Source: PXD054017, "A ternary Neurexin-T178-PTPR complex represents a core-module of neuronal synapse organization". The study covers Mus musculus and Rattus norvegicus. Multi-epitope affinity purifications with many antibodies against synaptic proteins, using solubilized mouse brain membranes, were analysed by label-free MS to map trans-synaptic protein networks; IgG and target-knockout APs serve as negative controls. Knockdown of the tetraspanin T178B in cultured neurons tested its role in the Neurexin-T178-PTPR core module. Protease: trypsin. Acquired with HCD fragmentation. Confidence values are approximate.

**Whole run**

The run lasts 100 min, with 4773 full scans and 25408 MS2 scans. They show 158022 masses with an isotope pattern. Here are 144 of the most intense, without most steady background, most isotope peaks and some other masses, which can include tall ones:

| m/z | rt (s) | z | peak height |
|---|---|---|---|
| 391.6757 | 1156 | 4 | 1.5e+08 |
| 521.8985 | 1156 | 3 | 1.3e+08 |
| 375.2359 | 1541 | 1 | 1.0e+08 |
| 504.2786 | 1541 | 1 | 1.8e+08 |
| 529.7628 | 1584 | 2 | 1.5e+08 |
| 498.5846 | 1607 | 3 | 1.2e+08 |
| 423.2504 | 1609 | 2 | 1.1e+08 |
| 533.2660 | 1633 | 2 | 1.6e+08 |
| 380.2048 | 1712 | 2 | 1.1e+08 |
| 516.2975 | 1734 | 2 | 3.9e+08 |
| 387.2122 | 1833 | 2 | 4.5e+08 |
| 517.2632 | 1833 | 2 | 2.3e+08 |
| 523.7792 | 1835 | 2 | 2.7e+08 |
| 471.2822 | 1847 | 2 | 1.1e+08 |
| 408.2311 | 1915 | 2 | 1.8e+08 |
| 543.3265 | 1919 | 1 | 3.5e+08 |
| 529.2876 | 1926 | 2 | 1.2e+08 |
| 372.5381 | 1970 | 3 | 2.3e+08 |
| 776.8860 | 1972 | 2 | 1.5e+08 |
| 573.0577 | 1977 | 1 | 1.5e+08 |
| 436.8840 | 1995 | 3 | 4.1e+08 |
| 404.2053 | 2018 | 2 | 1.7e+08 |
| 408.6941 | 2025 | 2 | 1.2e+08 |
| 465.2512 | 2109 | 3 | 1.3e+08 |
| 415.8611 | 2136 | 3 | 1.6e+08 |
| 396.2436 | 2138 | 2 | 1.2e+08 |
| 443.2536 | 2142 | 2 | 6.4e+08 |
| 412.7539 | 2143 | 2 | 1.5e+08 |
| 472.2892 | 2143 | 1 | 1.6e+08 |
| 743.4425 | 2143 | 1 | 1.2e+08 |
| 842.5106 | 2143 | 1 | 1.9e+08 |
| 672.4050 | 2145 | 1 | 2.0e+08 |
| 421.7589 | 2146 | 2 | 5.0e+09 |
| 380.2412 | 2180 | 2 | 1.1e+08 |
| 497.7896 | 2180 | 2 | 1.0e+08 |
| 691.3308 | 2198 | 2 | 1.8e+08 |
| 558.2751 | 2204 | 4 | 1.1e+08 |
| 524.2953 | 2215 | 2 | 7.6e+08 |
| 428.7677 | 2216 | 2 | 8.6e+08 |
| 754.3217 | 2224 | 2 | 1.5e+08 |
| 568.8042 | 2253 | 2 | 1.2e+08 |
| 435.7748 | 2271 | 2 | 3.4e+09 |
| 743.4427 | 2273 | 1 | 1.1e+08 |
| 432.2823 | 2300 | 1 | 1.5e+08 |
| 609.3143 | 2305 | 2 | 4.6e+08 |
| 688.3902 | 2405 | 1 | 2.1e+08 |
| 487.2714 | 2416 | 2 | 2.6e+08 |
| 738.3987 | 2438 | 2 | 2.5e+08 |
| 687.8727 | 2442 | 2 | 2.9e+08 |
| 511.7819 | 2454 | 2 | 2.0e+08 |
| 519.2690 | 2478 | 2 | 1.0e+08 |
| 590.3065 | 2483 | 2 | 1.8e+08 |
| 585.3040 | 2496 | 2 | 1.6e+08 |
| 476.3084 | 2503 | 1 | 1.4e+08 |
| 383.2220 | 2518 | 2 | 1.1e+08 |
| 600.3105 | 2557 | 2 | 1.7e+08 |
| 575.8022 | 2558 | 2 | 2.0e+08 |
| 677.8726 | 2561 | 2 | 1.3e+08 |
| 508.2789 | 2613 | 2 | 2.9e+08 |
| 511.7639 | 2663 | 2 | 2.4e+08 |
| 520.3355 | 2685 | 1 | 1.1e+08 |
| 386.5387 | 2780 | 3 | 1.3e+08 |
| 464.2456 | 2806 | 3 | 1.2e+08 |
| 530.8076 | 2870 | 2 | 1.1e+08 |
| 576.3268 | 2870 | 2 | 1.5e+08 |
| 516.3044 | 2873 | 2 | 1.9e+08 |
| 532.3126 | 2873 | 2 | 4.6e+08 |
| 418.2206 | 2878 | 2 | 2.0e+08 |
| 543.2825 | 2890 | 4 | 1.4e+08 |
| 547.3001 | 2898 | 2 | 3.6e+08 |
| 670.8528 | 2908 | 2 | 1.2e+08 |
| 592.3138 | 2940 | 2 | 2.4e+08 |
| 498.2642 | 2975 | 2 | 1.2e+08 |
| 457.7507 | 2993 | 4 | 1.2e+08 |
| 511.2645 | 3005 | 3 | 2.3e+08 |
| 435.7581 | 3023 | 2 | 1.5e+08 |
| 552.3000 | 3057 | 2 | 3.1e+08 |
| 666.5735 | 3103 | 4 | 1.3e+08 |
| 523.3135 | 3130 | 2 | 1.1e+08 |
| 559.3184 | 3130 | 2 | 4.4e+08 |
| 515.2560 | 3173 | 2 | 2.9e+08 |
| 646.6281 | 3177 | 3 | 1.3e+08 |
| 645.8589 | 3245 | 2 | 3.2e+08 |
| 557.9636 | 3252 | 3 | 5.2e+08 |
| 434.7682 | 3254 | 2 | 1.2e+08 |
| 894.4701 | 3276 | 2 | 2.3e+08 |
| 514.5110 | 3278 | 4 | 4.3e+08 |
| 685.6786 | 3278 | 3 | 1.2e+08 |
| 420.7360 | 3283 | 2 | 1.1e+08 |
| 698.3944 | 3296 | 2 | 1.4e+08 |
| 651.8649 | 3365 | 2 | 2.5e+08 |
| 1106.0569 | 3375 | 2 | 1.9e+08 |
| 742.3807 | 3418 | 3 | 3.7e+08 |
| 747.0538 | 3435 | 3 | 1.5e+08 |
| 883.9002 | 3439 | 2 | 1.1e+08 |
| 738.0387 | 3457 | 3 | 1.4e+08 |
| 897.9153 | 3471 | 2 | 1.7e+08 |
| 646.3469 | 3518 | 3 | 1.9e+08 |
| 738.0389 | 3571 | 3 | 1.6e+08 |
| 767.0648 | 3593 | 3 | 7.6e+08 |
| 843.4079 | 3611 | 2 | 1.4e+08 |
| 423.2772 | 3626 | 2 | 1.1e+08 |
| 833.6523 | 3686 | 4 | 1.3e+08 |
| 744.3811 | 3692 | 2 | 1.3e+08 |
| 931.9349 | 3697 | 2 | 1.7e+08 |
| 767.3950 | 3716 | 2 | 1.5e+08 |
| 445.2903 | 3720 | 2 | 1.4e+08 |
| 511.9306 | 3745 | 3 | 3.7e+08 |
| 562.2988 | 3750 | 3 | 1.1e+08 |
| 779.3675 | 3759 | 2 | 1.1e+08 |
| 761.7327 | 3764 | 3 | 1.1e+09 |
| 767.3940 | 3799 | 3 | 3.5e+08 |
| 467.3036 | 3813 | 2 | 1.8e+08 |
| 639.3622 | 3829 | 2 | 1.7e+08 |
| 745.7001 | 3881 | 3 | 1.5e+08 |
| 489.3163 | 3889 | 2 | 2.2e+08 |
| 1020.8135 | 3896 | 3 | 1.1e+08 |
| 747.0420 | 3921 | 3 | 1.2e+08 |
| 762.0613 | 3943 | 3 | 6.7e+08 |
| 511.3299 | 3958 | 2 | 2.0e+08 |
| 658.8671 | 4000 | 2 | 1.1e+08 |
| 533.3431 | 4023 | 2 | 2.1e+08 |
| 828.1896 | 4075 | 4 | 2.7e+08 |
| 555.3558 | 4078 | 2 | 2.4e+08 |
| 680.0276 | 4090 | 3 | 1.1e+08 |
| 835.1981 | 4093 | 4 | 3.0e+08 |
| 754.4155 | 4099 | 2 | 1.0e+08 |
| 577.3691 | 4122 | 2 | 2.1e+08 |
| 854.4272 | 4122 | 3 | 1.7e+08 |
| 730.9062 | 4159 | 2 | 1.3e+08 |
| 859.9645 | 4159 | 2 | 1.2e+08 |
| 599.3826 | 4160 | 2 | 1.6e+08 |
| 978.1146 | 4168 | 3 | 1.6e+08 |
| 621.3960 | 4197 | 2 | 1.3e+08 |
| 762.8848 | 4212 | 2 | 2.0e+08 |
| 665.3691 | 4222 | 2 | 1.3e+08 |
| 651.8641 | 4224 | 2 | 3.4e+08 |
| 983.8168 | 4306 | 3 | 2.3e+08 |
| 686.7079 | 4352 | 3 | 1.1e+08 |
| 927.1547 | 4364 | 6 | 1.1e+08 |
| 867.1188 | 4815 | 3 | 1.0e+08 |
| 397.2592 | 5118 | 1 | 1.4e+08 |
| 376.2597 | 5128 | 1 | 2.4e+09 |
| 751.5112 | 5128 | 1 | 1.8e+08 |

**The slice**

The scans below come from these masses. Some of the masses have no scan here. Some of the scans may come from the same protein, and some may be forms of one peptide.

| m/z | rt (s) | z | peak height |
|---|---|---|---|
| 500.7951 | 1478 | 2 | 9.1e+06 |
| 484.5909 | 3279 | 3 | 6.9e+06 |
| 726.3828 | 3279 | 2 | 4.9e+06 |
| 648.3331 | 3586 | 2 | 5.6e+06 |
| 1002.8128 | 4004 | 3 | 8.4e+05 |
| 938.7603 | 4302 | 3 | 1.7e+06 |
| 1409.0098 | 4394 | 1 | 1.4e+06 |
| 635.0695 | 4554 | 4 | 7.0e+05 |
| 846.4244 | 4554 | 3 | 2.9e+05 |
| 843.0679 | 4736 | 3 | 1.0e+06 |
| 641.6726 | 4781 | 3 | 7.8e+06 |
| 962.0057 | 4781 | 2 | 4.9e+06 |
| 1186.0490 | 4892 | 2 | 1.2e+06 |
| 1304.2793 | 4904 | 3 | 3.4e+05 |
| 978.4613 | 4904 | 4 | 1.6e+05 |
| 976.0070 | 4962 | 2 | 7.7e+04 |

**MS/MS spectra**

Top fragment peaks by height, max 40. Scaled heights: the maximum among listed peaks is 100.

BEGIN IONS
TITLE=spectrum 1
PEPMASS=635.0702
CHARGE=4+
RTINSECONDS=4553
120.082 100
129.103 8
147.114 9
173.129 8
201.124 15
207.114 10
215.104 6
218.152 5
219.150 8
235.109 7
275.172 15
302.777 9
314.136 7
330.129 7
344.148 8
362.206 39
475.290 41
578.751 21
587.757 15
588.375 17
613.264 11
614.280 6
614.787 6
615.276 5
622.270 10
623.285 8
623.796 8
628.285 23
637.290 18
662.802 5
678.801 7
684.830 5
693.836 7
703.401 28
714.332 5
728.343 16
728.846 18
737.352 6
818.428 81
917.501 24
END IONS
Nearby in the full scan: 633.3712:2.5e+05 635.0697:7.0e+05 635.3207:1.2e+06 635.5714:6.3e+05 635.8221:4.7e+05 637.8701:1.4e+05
Peak annotations: imm. F (120.08) | y1-H2O (129.10) | y1 (147.11) | y2-NH3 (201.12) | internal-SF-CO (207.11) | internal-VD (215.10) | y2 (218.15) | internal-SF (235.11) | y3 (275.17) | internal-VDD (330.13) | internal-DDI (344.15) | y4 (362.21) | y5 (475.29) | b10-H2O++ (578.75) | b10++ (587.76) | y6 (588.38) | b11-H2O++ (628.29) | b11++ (637.29) | b12-H2O++ (684.83) | b12++ (693.84) | y7 (703.40) | b6 (714.33) | b13-H2O++ (728.34) | b13-NH3++ (728.85) | b13++ (737.35) | y8 (818.43) | y9 (917.50)
Likeliest peptide: M[+15.9949]DHSKVETETVLSFVDDIISGAK (firm)

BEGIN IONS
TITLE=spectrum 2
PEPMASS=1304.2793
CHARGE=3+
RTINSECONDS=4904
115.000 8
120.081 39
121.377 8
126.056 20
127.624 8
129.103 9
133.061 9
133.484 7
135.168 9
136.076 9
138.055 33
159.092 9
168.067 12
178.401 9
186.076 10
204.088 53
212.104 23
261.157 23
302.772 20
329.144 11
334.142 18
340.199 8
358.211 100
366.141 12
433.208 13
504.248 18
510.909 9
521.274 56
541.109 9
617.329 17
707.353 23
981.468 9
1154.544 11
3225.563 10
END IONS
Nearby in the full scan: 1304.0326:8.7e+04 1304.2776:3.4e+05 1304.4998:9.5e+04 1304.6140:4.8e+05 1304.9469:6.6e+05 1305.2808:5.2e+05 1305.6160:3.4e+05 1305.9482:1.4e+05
Peak annotations: imm. F (120.08) | y1-H2O (129.10) | imm. Y (136.08) | imm. W (159.09) | internal-PN (212.10) | y2 (261.16) | internal-QEA (329.14) | b3 (334.14) | y3-H2O (340.20) | y3 (358.21) | b4 (433.21) | b5 (504.25) | y4 (521.27) | b6 (617.33) | y5 (707.35) | b17++ (981.47) | y9 (1154.54)
Likeliest peptide: ADFVALLDQFGNHYIQEAVYGFEESC[+57.0215]SIWYPNK (good)

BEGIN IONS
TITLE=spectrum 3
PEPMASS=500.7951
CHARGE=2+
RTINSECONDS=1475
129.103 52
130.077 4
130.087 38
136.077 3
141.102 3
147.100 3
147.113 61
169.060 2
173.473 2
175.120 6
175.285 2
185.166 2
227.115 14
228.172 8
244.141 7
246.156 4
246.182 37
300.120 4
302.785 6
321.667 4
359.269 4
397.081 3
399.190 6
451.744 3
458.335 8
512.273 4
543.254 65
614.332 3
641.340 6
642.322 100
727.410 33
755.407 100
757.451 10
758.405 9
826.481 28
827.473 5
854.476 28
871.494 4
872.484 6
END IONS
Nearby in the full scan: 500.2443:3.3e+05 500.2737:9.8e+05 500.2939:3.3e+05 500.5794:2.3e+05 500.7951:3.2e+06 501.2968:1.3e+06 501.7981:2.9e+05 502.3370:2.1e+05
Peak annotations: y1-H2O (129.10) | y1-NH3 (130.09) | y1 (147.11) | b2-NH3 (227.12) | y2-H2O (228.17) | b2 (244.14) | y2 (246.18) | internal-PSD (300.12) | b6++ (321.67) | y3 (359.27) | internal-PSDV (399.19) | y4 (458.34) | internal-PSDVI (512.27) | b5 (543.25) | a6 (614.33) | b6 (642.32) | a7 (727.41) | b7 (755.41) | y7 (757.45) | a8 (826.48) | b8 (854.48)
Likeliest peptide: SRPSDVIVK (firm)

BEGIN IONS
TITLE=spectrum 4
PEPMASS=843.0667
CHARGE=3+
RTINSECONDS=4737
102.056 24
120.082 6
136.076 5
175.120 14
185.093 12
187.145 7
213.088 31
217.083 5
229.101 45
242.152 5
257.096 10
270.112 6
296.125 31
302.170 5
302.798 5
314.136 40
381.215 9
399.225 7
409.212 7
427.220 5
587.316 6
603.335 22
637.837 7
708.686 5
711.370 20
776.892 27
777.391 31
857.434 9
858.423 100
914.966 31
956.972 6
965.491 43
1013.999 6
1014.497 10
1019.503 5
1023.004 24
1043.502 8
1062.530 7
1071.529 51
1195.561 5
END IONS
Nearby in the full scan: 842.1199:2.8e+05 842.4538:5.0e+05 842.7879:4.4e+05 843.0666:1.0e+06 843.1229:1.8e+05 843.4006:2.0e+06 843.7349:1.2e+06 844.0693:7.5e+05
Peak annotations: imm. E (102.06) | imm. F (120.08) | imm. Y (136.08) | y1 (175.12) | internal-PD-CO (185.09) | internal-PD (213.09) | internal-DT (217.08) | a2 (229.10) | b2 (257.10) | internal-PDT-H2O (296.13) | y5++ (302.17) | internal-PDT (314.14) | internal-PDTI (427.22) | y10++ (587.32) | y5 (603.34) | y11++ (637.84) | y12++ (711.37) | y13++ (776.89) | y13++ isotope (777.39) | y8-NH3 (857.43) | y14++ (858.42) | y15++ (914.97) | y16-NH3++ (956.97) | y16++ (965.49) | y17-H2O++ (1014.00) | y17-NH3++ (1014.50) | y17++ (1023.00) | y9-NH3 (1043.50) | y18-H2O++ (1062.53) | y18++ (1071.53)
Likeliest peptide: C[+39.9949]LEPDTIYMFTLWGVDNTGRR (fair)

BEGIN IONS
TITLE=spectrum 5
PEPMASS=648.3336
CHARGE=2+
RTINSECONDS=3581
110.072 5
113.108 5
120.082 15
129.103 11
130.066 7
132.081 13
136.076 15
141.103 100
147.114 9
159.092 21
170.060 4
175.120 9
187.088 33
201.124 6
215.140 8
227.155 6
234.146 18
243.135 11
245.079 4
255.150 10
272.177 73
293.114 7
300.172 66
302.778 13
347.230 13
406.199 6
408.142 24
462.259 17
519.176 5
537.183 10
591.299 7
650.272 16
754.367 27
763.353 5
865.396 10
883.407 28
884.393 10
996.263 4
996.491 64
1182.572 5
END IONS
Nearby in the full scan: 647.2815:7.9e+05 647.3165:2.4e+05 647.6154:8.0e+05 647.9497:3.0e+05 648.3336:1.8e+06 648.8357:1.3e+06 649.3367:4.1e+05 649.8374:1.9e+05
Peak annotations: y1-H2O (129.10) | imm. Y (136.08) | y1 (147.11) | imm. W (159.09) | internal-IS (201.12) | internal-LE-CO (215.14) | y2 (234.15) | internal-LE (243.14) | internal-ED (245.08) | a2 (272.18) | internal-EY (293.11) | b2 (300.17) | y3 (347.23) | internal-LEY (406.20) | internal-YED (408.14) | y4 (462.26) | internal-EYED (537.18) | y5 (591.30) | y6 (754.37) | y7-H2O (865.40) | y7 (883.41) | y8 (996.49) | y9 (1182.57)
Likeliest peptide: LWLEYEDISK (firm)

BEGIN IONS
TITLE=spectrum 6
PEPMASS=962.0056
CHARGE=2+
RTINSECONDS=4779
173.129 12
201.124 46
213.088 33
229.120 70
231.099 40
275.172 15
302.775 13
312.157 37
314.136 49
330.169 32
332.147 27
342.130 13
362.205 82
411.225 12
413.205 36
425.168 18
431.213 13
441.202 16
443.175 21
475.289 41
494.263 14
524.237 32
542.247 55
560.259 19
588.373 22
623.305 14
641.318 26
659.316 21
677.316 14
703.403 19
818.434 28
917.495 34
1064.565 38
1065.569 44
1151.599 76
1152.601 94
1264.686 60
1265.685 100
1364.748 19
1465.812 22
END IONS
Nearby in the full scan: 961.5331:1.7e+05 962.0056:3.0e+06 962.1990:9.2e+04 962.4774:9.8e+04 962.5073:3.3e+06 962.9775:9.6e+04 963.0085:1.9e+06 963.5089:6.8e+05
Against scan 1, the neutral mass is about 614.26 Da lighter. Recurring here: scan 1's y3, y4, y5, y6, y7, y8 and y9.
Peak annotations: a2 (201.12) | internal-ET-H2O (213.09) | b2 (229.12) | internal-ET (231.10) | y3 (275.17) | b3-H2O (312.16) | internal-TET-H2O (314.14) | b3 (330.17) | internal-TET (332.15) | y4 (362.21) | internal-TETV (431.21) | b4-H2O (441.20) | y5 (475.29) | b5-H2O (542.25) | b5 (560.26) | y6 (588.37) | b6-H2O (641.32) | y7 (703.40) | y8 (818.43) | y9 (917.50) | y10 (1064.57) | y10 isotope (1065.57) | y11 (1151.60) | y11 isotope (1152.60) | y12 (1264.69)
Likeliest peptide: VETETVLSFVDDIISGAK (firm)

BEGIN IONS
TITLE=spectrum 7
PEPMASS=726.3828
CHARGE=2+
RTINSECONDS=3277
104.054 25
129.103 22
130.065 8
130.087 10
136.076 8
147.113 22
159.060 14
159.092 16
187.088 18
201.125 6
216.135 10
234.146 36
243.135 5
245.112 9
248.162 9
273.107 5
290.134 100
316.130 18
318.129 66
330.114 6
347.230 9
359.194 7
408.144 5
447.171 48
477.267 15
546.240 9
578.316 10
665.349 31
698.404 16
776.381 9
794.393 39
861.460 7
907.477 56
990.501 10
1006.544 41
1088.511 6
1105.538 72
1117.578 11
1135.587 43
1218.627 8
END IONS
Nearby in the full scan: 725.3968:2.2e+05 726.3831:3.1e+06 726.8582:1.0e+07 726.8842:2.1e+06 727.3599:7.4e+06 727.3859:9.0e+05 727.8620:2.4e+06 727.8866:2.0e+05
Relative to scan 5, this peptide measures about 156.10 Da heavier. Shared peaks include scan 5's y1, y2 and y3.
Peak annotations: y1-H2O (129.10) | y1-NH3 (130.09) | imm. Y (136.08) | y1 (147.11) | imm. W (159.09) | y2-H2O (216.14) | y2 (234.15) | y3 (347.23) | internal-YED (408.14) | b5 (698.40) | b6 (861.46) | b7 (990.50) | b8-NH3 (1088.51) | b8 (1105.54) | b9 (1218.63)
Likeliest peptide: RLWLEYEDISK (firm)
Likely interfering peptide: MWEVLESTTQTK, charge 2, m/z 726.86; its peaks: y2 (248.16) | b2 (318.13) | b3 (447.17) | y4 (477.27) | b4 (546.24) | y5 (578.32) | y6 (665.35) | y7 (794.39) | y8 (907.48) | y9 (1006.54) | y10 (1135.59)

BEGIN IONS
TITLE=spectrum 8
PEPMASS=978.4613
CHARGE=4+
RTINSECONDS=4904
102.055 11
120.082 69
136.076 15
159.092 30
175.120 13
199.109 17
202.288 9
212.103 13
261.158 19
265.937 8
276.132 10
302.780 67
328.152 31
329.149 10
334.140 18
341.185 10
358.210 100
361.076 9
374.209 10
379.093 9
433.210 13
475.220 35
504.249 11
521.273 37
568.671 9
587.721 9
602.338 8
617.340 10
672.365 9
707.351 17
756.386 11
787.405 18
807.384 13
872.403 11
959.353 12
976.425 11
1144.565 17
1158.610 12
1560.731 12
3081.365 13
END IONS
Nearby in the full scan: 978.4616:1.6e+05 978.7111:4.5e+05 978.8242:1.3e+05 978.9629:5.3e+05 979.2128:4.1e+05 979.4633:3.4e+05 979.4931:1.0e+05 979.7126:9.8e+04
Same neutral mass as scan 2, at another charge and at about the same time. The peaks in common include scan 2's b3, b4, b5, b6, y2, y3, y4 and y5.
Peak annotations: imm. E (102.06) | imm. F (120.08) | imm. Y (136.08) | imm. W (159.09) | internal-PN (212.10) | y2 (261.16) | internal-QEA (329.15) | b3 (334.14) | y3-NH3 (341.19) | y3 (358.21) | b4 (433.21) | b5 (504.25) | y4 (521.27) | b6 (617.34) | y5 (707.35)
Likeliest peptide: ADFVALLDQFGNHYIQEAVYGFEESC[+57.0215]SIWYPNK (good)

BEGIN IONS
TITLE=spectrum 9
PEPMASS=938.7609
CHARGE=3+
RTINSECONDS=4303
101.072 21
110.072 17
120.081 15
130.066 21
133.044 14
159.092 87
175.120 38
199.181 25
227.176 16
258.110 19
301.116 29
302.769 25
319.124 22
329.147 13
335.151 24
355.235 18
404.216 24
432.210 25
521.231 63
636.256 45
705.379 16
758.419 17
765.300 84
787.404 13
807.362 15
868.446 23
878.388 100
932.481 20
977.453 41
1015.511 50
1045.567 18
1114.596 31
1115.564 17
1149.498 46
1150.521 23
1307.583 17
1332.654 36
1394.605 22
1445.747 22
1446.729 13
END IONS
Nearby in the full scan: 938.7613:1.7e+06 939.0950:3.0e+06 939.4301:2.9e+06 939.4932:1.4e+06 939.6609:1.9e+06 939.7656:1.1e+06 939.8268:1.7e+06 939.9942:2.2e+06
Peak annotations: imm. Q (101.07) | imm. C(cam) (133.04) | imm. W (159.09) | y1 (175.12) | a2 (199.18) | b2 (227.18) | internal-QE (258.11) | internal-QEA (329.15) | y2 (335.15) | b3 (355.24) | y3 (521.23) | y4 (636.26) | y5 (765.30) | b7 (787.40) | y6 (878.39) | y7 (977.45) | y9 (1149.50) | y11 (1307.58) | y12 (1394.61)
Likeliest peptide: LLQEATMSSLWC[+57.0215]SGTGDVIEDWC[+57.0215]R (firm)

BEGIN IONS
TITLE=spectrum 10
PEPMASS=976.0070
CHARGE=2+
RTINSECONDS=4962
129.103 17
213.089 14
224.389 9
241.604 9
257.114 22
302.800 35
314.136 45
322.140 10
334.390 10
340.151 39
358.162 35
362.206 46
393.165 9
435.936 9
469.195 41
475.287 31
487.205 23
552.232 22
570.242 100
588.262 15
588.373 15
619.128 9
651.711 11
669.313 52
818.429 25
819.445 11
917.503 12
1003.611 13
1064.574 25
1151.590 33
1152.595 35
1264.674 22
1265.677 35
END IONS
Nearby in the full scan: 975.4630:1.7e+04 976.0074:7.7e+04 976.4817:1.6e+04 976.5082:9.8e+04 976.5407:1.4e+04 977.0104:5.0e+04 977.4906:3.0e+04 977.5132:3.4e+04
Against scan 6, this peptide measures about 28.00 Da heavier. Recurring here: scan 6's y4, y5, y6, y8, y9, y10, y11 and y12. Shifted by that mass: that scan's b2 to 257.11, b3 to 358.16, b5 to 588.26.
Peak annotations: y1-H2O (129.10) | b2 (257.11) | b3-H2O (340.15) | b3 (358.16) | y4 (362.21) | b4-H2O (469.20) | y5 (475.29) | b4 (487.21) | b5-H2O (570.24) | b5 (588.26) | y6 (588.37) | b6-H2O (669.31) | y8 (818.43) | y9 (917.50) | y10 (1064.57) | y11 (1151.59) | y11 isotope (1152.60) | y12 (1264.67)
Likeliest peptide: [+27.9949]-VETETVLSFVDDIISGAK (good)

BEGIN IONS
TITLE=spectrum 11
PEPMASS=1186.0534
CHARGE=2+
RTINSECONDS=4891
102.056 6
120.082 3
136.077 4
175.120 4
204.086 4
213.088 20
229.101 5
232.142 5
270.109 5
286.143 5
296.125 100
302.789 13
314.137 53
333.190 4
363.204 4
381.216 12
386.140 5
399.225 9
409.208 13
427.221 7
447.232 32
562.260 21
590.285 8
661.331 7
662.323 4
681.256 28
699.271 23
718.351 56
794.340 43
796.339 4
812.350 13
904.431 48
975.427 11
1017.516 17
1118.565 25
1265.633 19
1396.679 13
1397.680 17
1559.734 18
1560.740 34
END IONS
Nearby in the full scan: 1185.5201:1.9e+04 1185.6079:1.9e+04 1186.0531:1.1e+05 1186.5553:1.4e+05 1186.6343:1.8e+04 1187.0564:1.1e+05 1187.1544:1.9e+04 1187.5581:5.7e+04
Peak annotations: imm. E (102.06) | imm. F (120.08) | imm. Y (136.08) | y1 (175.12) | internal-PD (213.09) | a2 (229.10) | y2 (232.14) | internal-PDT-H2O (296.13) | internal-PDT (314.14) | y3 (333.19) | b3 (386.14) | internal-PDTI (427.22) | y4 (447.23) | y5 (562.26) | internal-PDTIY (590.29) | y6 (661.33) | b6-H2O (681.26) | b6 (699.27) | y7 (718.35) | b7-H2O (794.34) | b7 (812.35) | y8 (904.43) | b8 (975.43) | y9 (1017.52) | y10 (1118.57) | y11 (1265.63) | y12 (1396.68) | y12 isotope (1397.68) | y13 (1559.73)
Likeliest peptide: C[+39.9949]LEPDTIYMFTLWGVDNTGR (tentative)

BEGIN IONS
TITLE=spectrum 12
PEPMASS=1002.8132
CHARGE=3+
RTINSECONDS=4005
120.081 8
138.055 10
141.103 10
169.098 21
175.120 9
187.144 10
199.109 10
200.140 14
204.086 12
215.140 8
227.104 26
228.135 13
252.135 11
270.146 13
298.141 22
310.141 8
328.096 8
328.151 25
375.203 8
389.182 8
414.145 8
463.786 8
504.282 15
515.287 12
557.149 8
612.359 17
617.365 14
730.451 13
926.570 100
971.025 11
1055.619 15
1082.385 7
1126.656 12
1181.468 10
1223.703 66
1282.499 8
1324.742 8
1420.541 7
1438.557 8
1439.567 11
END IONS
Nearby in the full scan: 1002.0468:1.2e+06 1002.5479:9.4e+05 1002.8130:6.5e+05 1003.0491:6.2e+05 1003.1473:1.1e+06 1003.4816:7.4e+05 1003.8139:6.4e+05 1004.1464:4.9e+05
Peak annotations: internal-PA-CO (141.10) | internal-PA (169.10) | y1 (175.12) | internal-TP (199.11) | internal-PE (227.10) | internal-TPA-H2O (252.14) | internal-TPA (270.15) | internal-PAE (298.14) | internal-PET-H2O (310.14) | b3 (328.10) | internal-PET (328.15) | y8++ (463.79) | y4 (504.28) | b5-H2O (557.15) | y11++ (612.36) | y5 (617.37) | y6 (730.45) | y8 (926.57) | y9 (1055.62) | b9 (1082.39) | y10 (1126.66) | b10 (1181.47) | y11 (1223.70) | b11 (1282.50) | y12 (1324.74) | b13-H2O (1438.56) | b13-H2O isotope (1439.57)
Likeliest peptide: C[+39.9949]PSSC[+57.0215]PLC[+57.0215]HVTSSPETPAEPVLLEVTR (fair)

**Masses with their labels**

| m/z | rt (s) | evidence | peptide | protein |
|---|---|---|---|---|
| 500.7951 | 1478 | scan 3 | SRPSDVIVK | Astn1 |
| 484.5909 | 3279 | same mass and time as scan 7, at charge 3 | RLWLEYEDISK | Astn1 |
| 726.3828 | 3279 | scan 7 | RLWLEYEDISK | Astn1 |
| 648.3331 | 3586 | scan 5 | LWLEYEDISK | Astn1 |
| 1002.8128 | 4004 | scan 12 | C[+39.9949]PSSC[+57.0215]PLC[+57.0215]HVTSSPETPAEPVLLEVTR (uncertain) | Astn1, if the peptide is right |
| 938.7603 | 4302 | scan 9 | LLQEATMSSLWC[+57.0215]SGTGDVIEDWC[+57.0215]R | Astn1 |
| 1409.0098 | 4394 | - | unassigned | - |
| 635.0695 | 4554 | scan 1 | M[+15.9949]DHSKVETETVLSFVDDIISGAK | Astn1 |
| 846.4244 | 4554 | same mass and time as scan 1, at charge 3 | M[+15.9949]DHSKVETETVLSFVDDIISGAK | Astn1 |
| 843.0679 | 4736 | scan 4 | C[+39.9949]LEPDTIYMFTLWGVDNTGRR (uncertain) | Astn1, if the peptide is right |
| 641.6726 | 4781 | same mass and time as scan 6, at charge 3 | VETETVLSFVDDIISGAK | Astn1 |
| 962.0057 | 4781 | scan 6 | VETETVLSFVDDIISGAK | Astn1 |
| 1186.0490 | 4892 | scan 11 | C[+39.9949]LEPDTIYMFTLWGVDNTGR (only a guess) | Astn1, if the peptide is right |
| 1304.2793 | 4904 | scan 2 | ADFVALLDQFGNHYIQEAVYGFEESC[+57.0215]SIWYPNK | Astn1 |
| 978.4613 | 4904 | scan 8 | ADFVALLDQFGNHYIQEAVYGFEESC[+57.0215]SIWYPNK | Astn1 |
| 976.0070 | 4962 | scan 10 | [+27.9949]-VETETVLSFVDDIISGAK | Astn1 |

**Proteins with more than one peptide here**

- Scans 1, 2, 3, 5, 6, 7, 8, 9 and 10: 7 peptides of Astrotactin-1 (Astn1, Q61137, Mus musculus). These scans cover residues 851-883, 888-898, 989-1012, 1076-1098 and 1142-1150 of its 1302 residues. Scans 4, 11 and 12 may belong here too.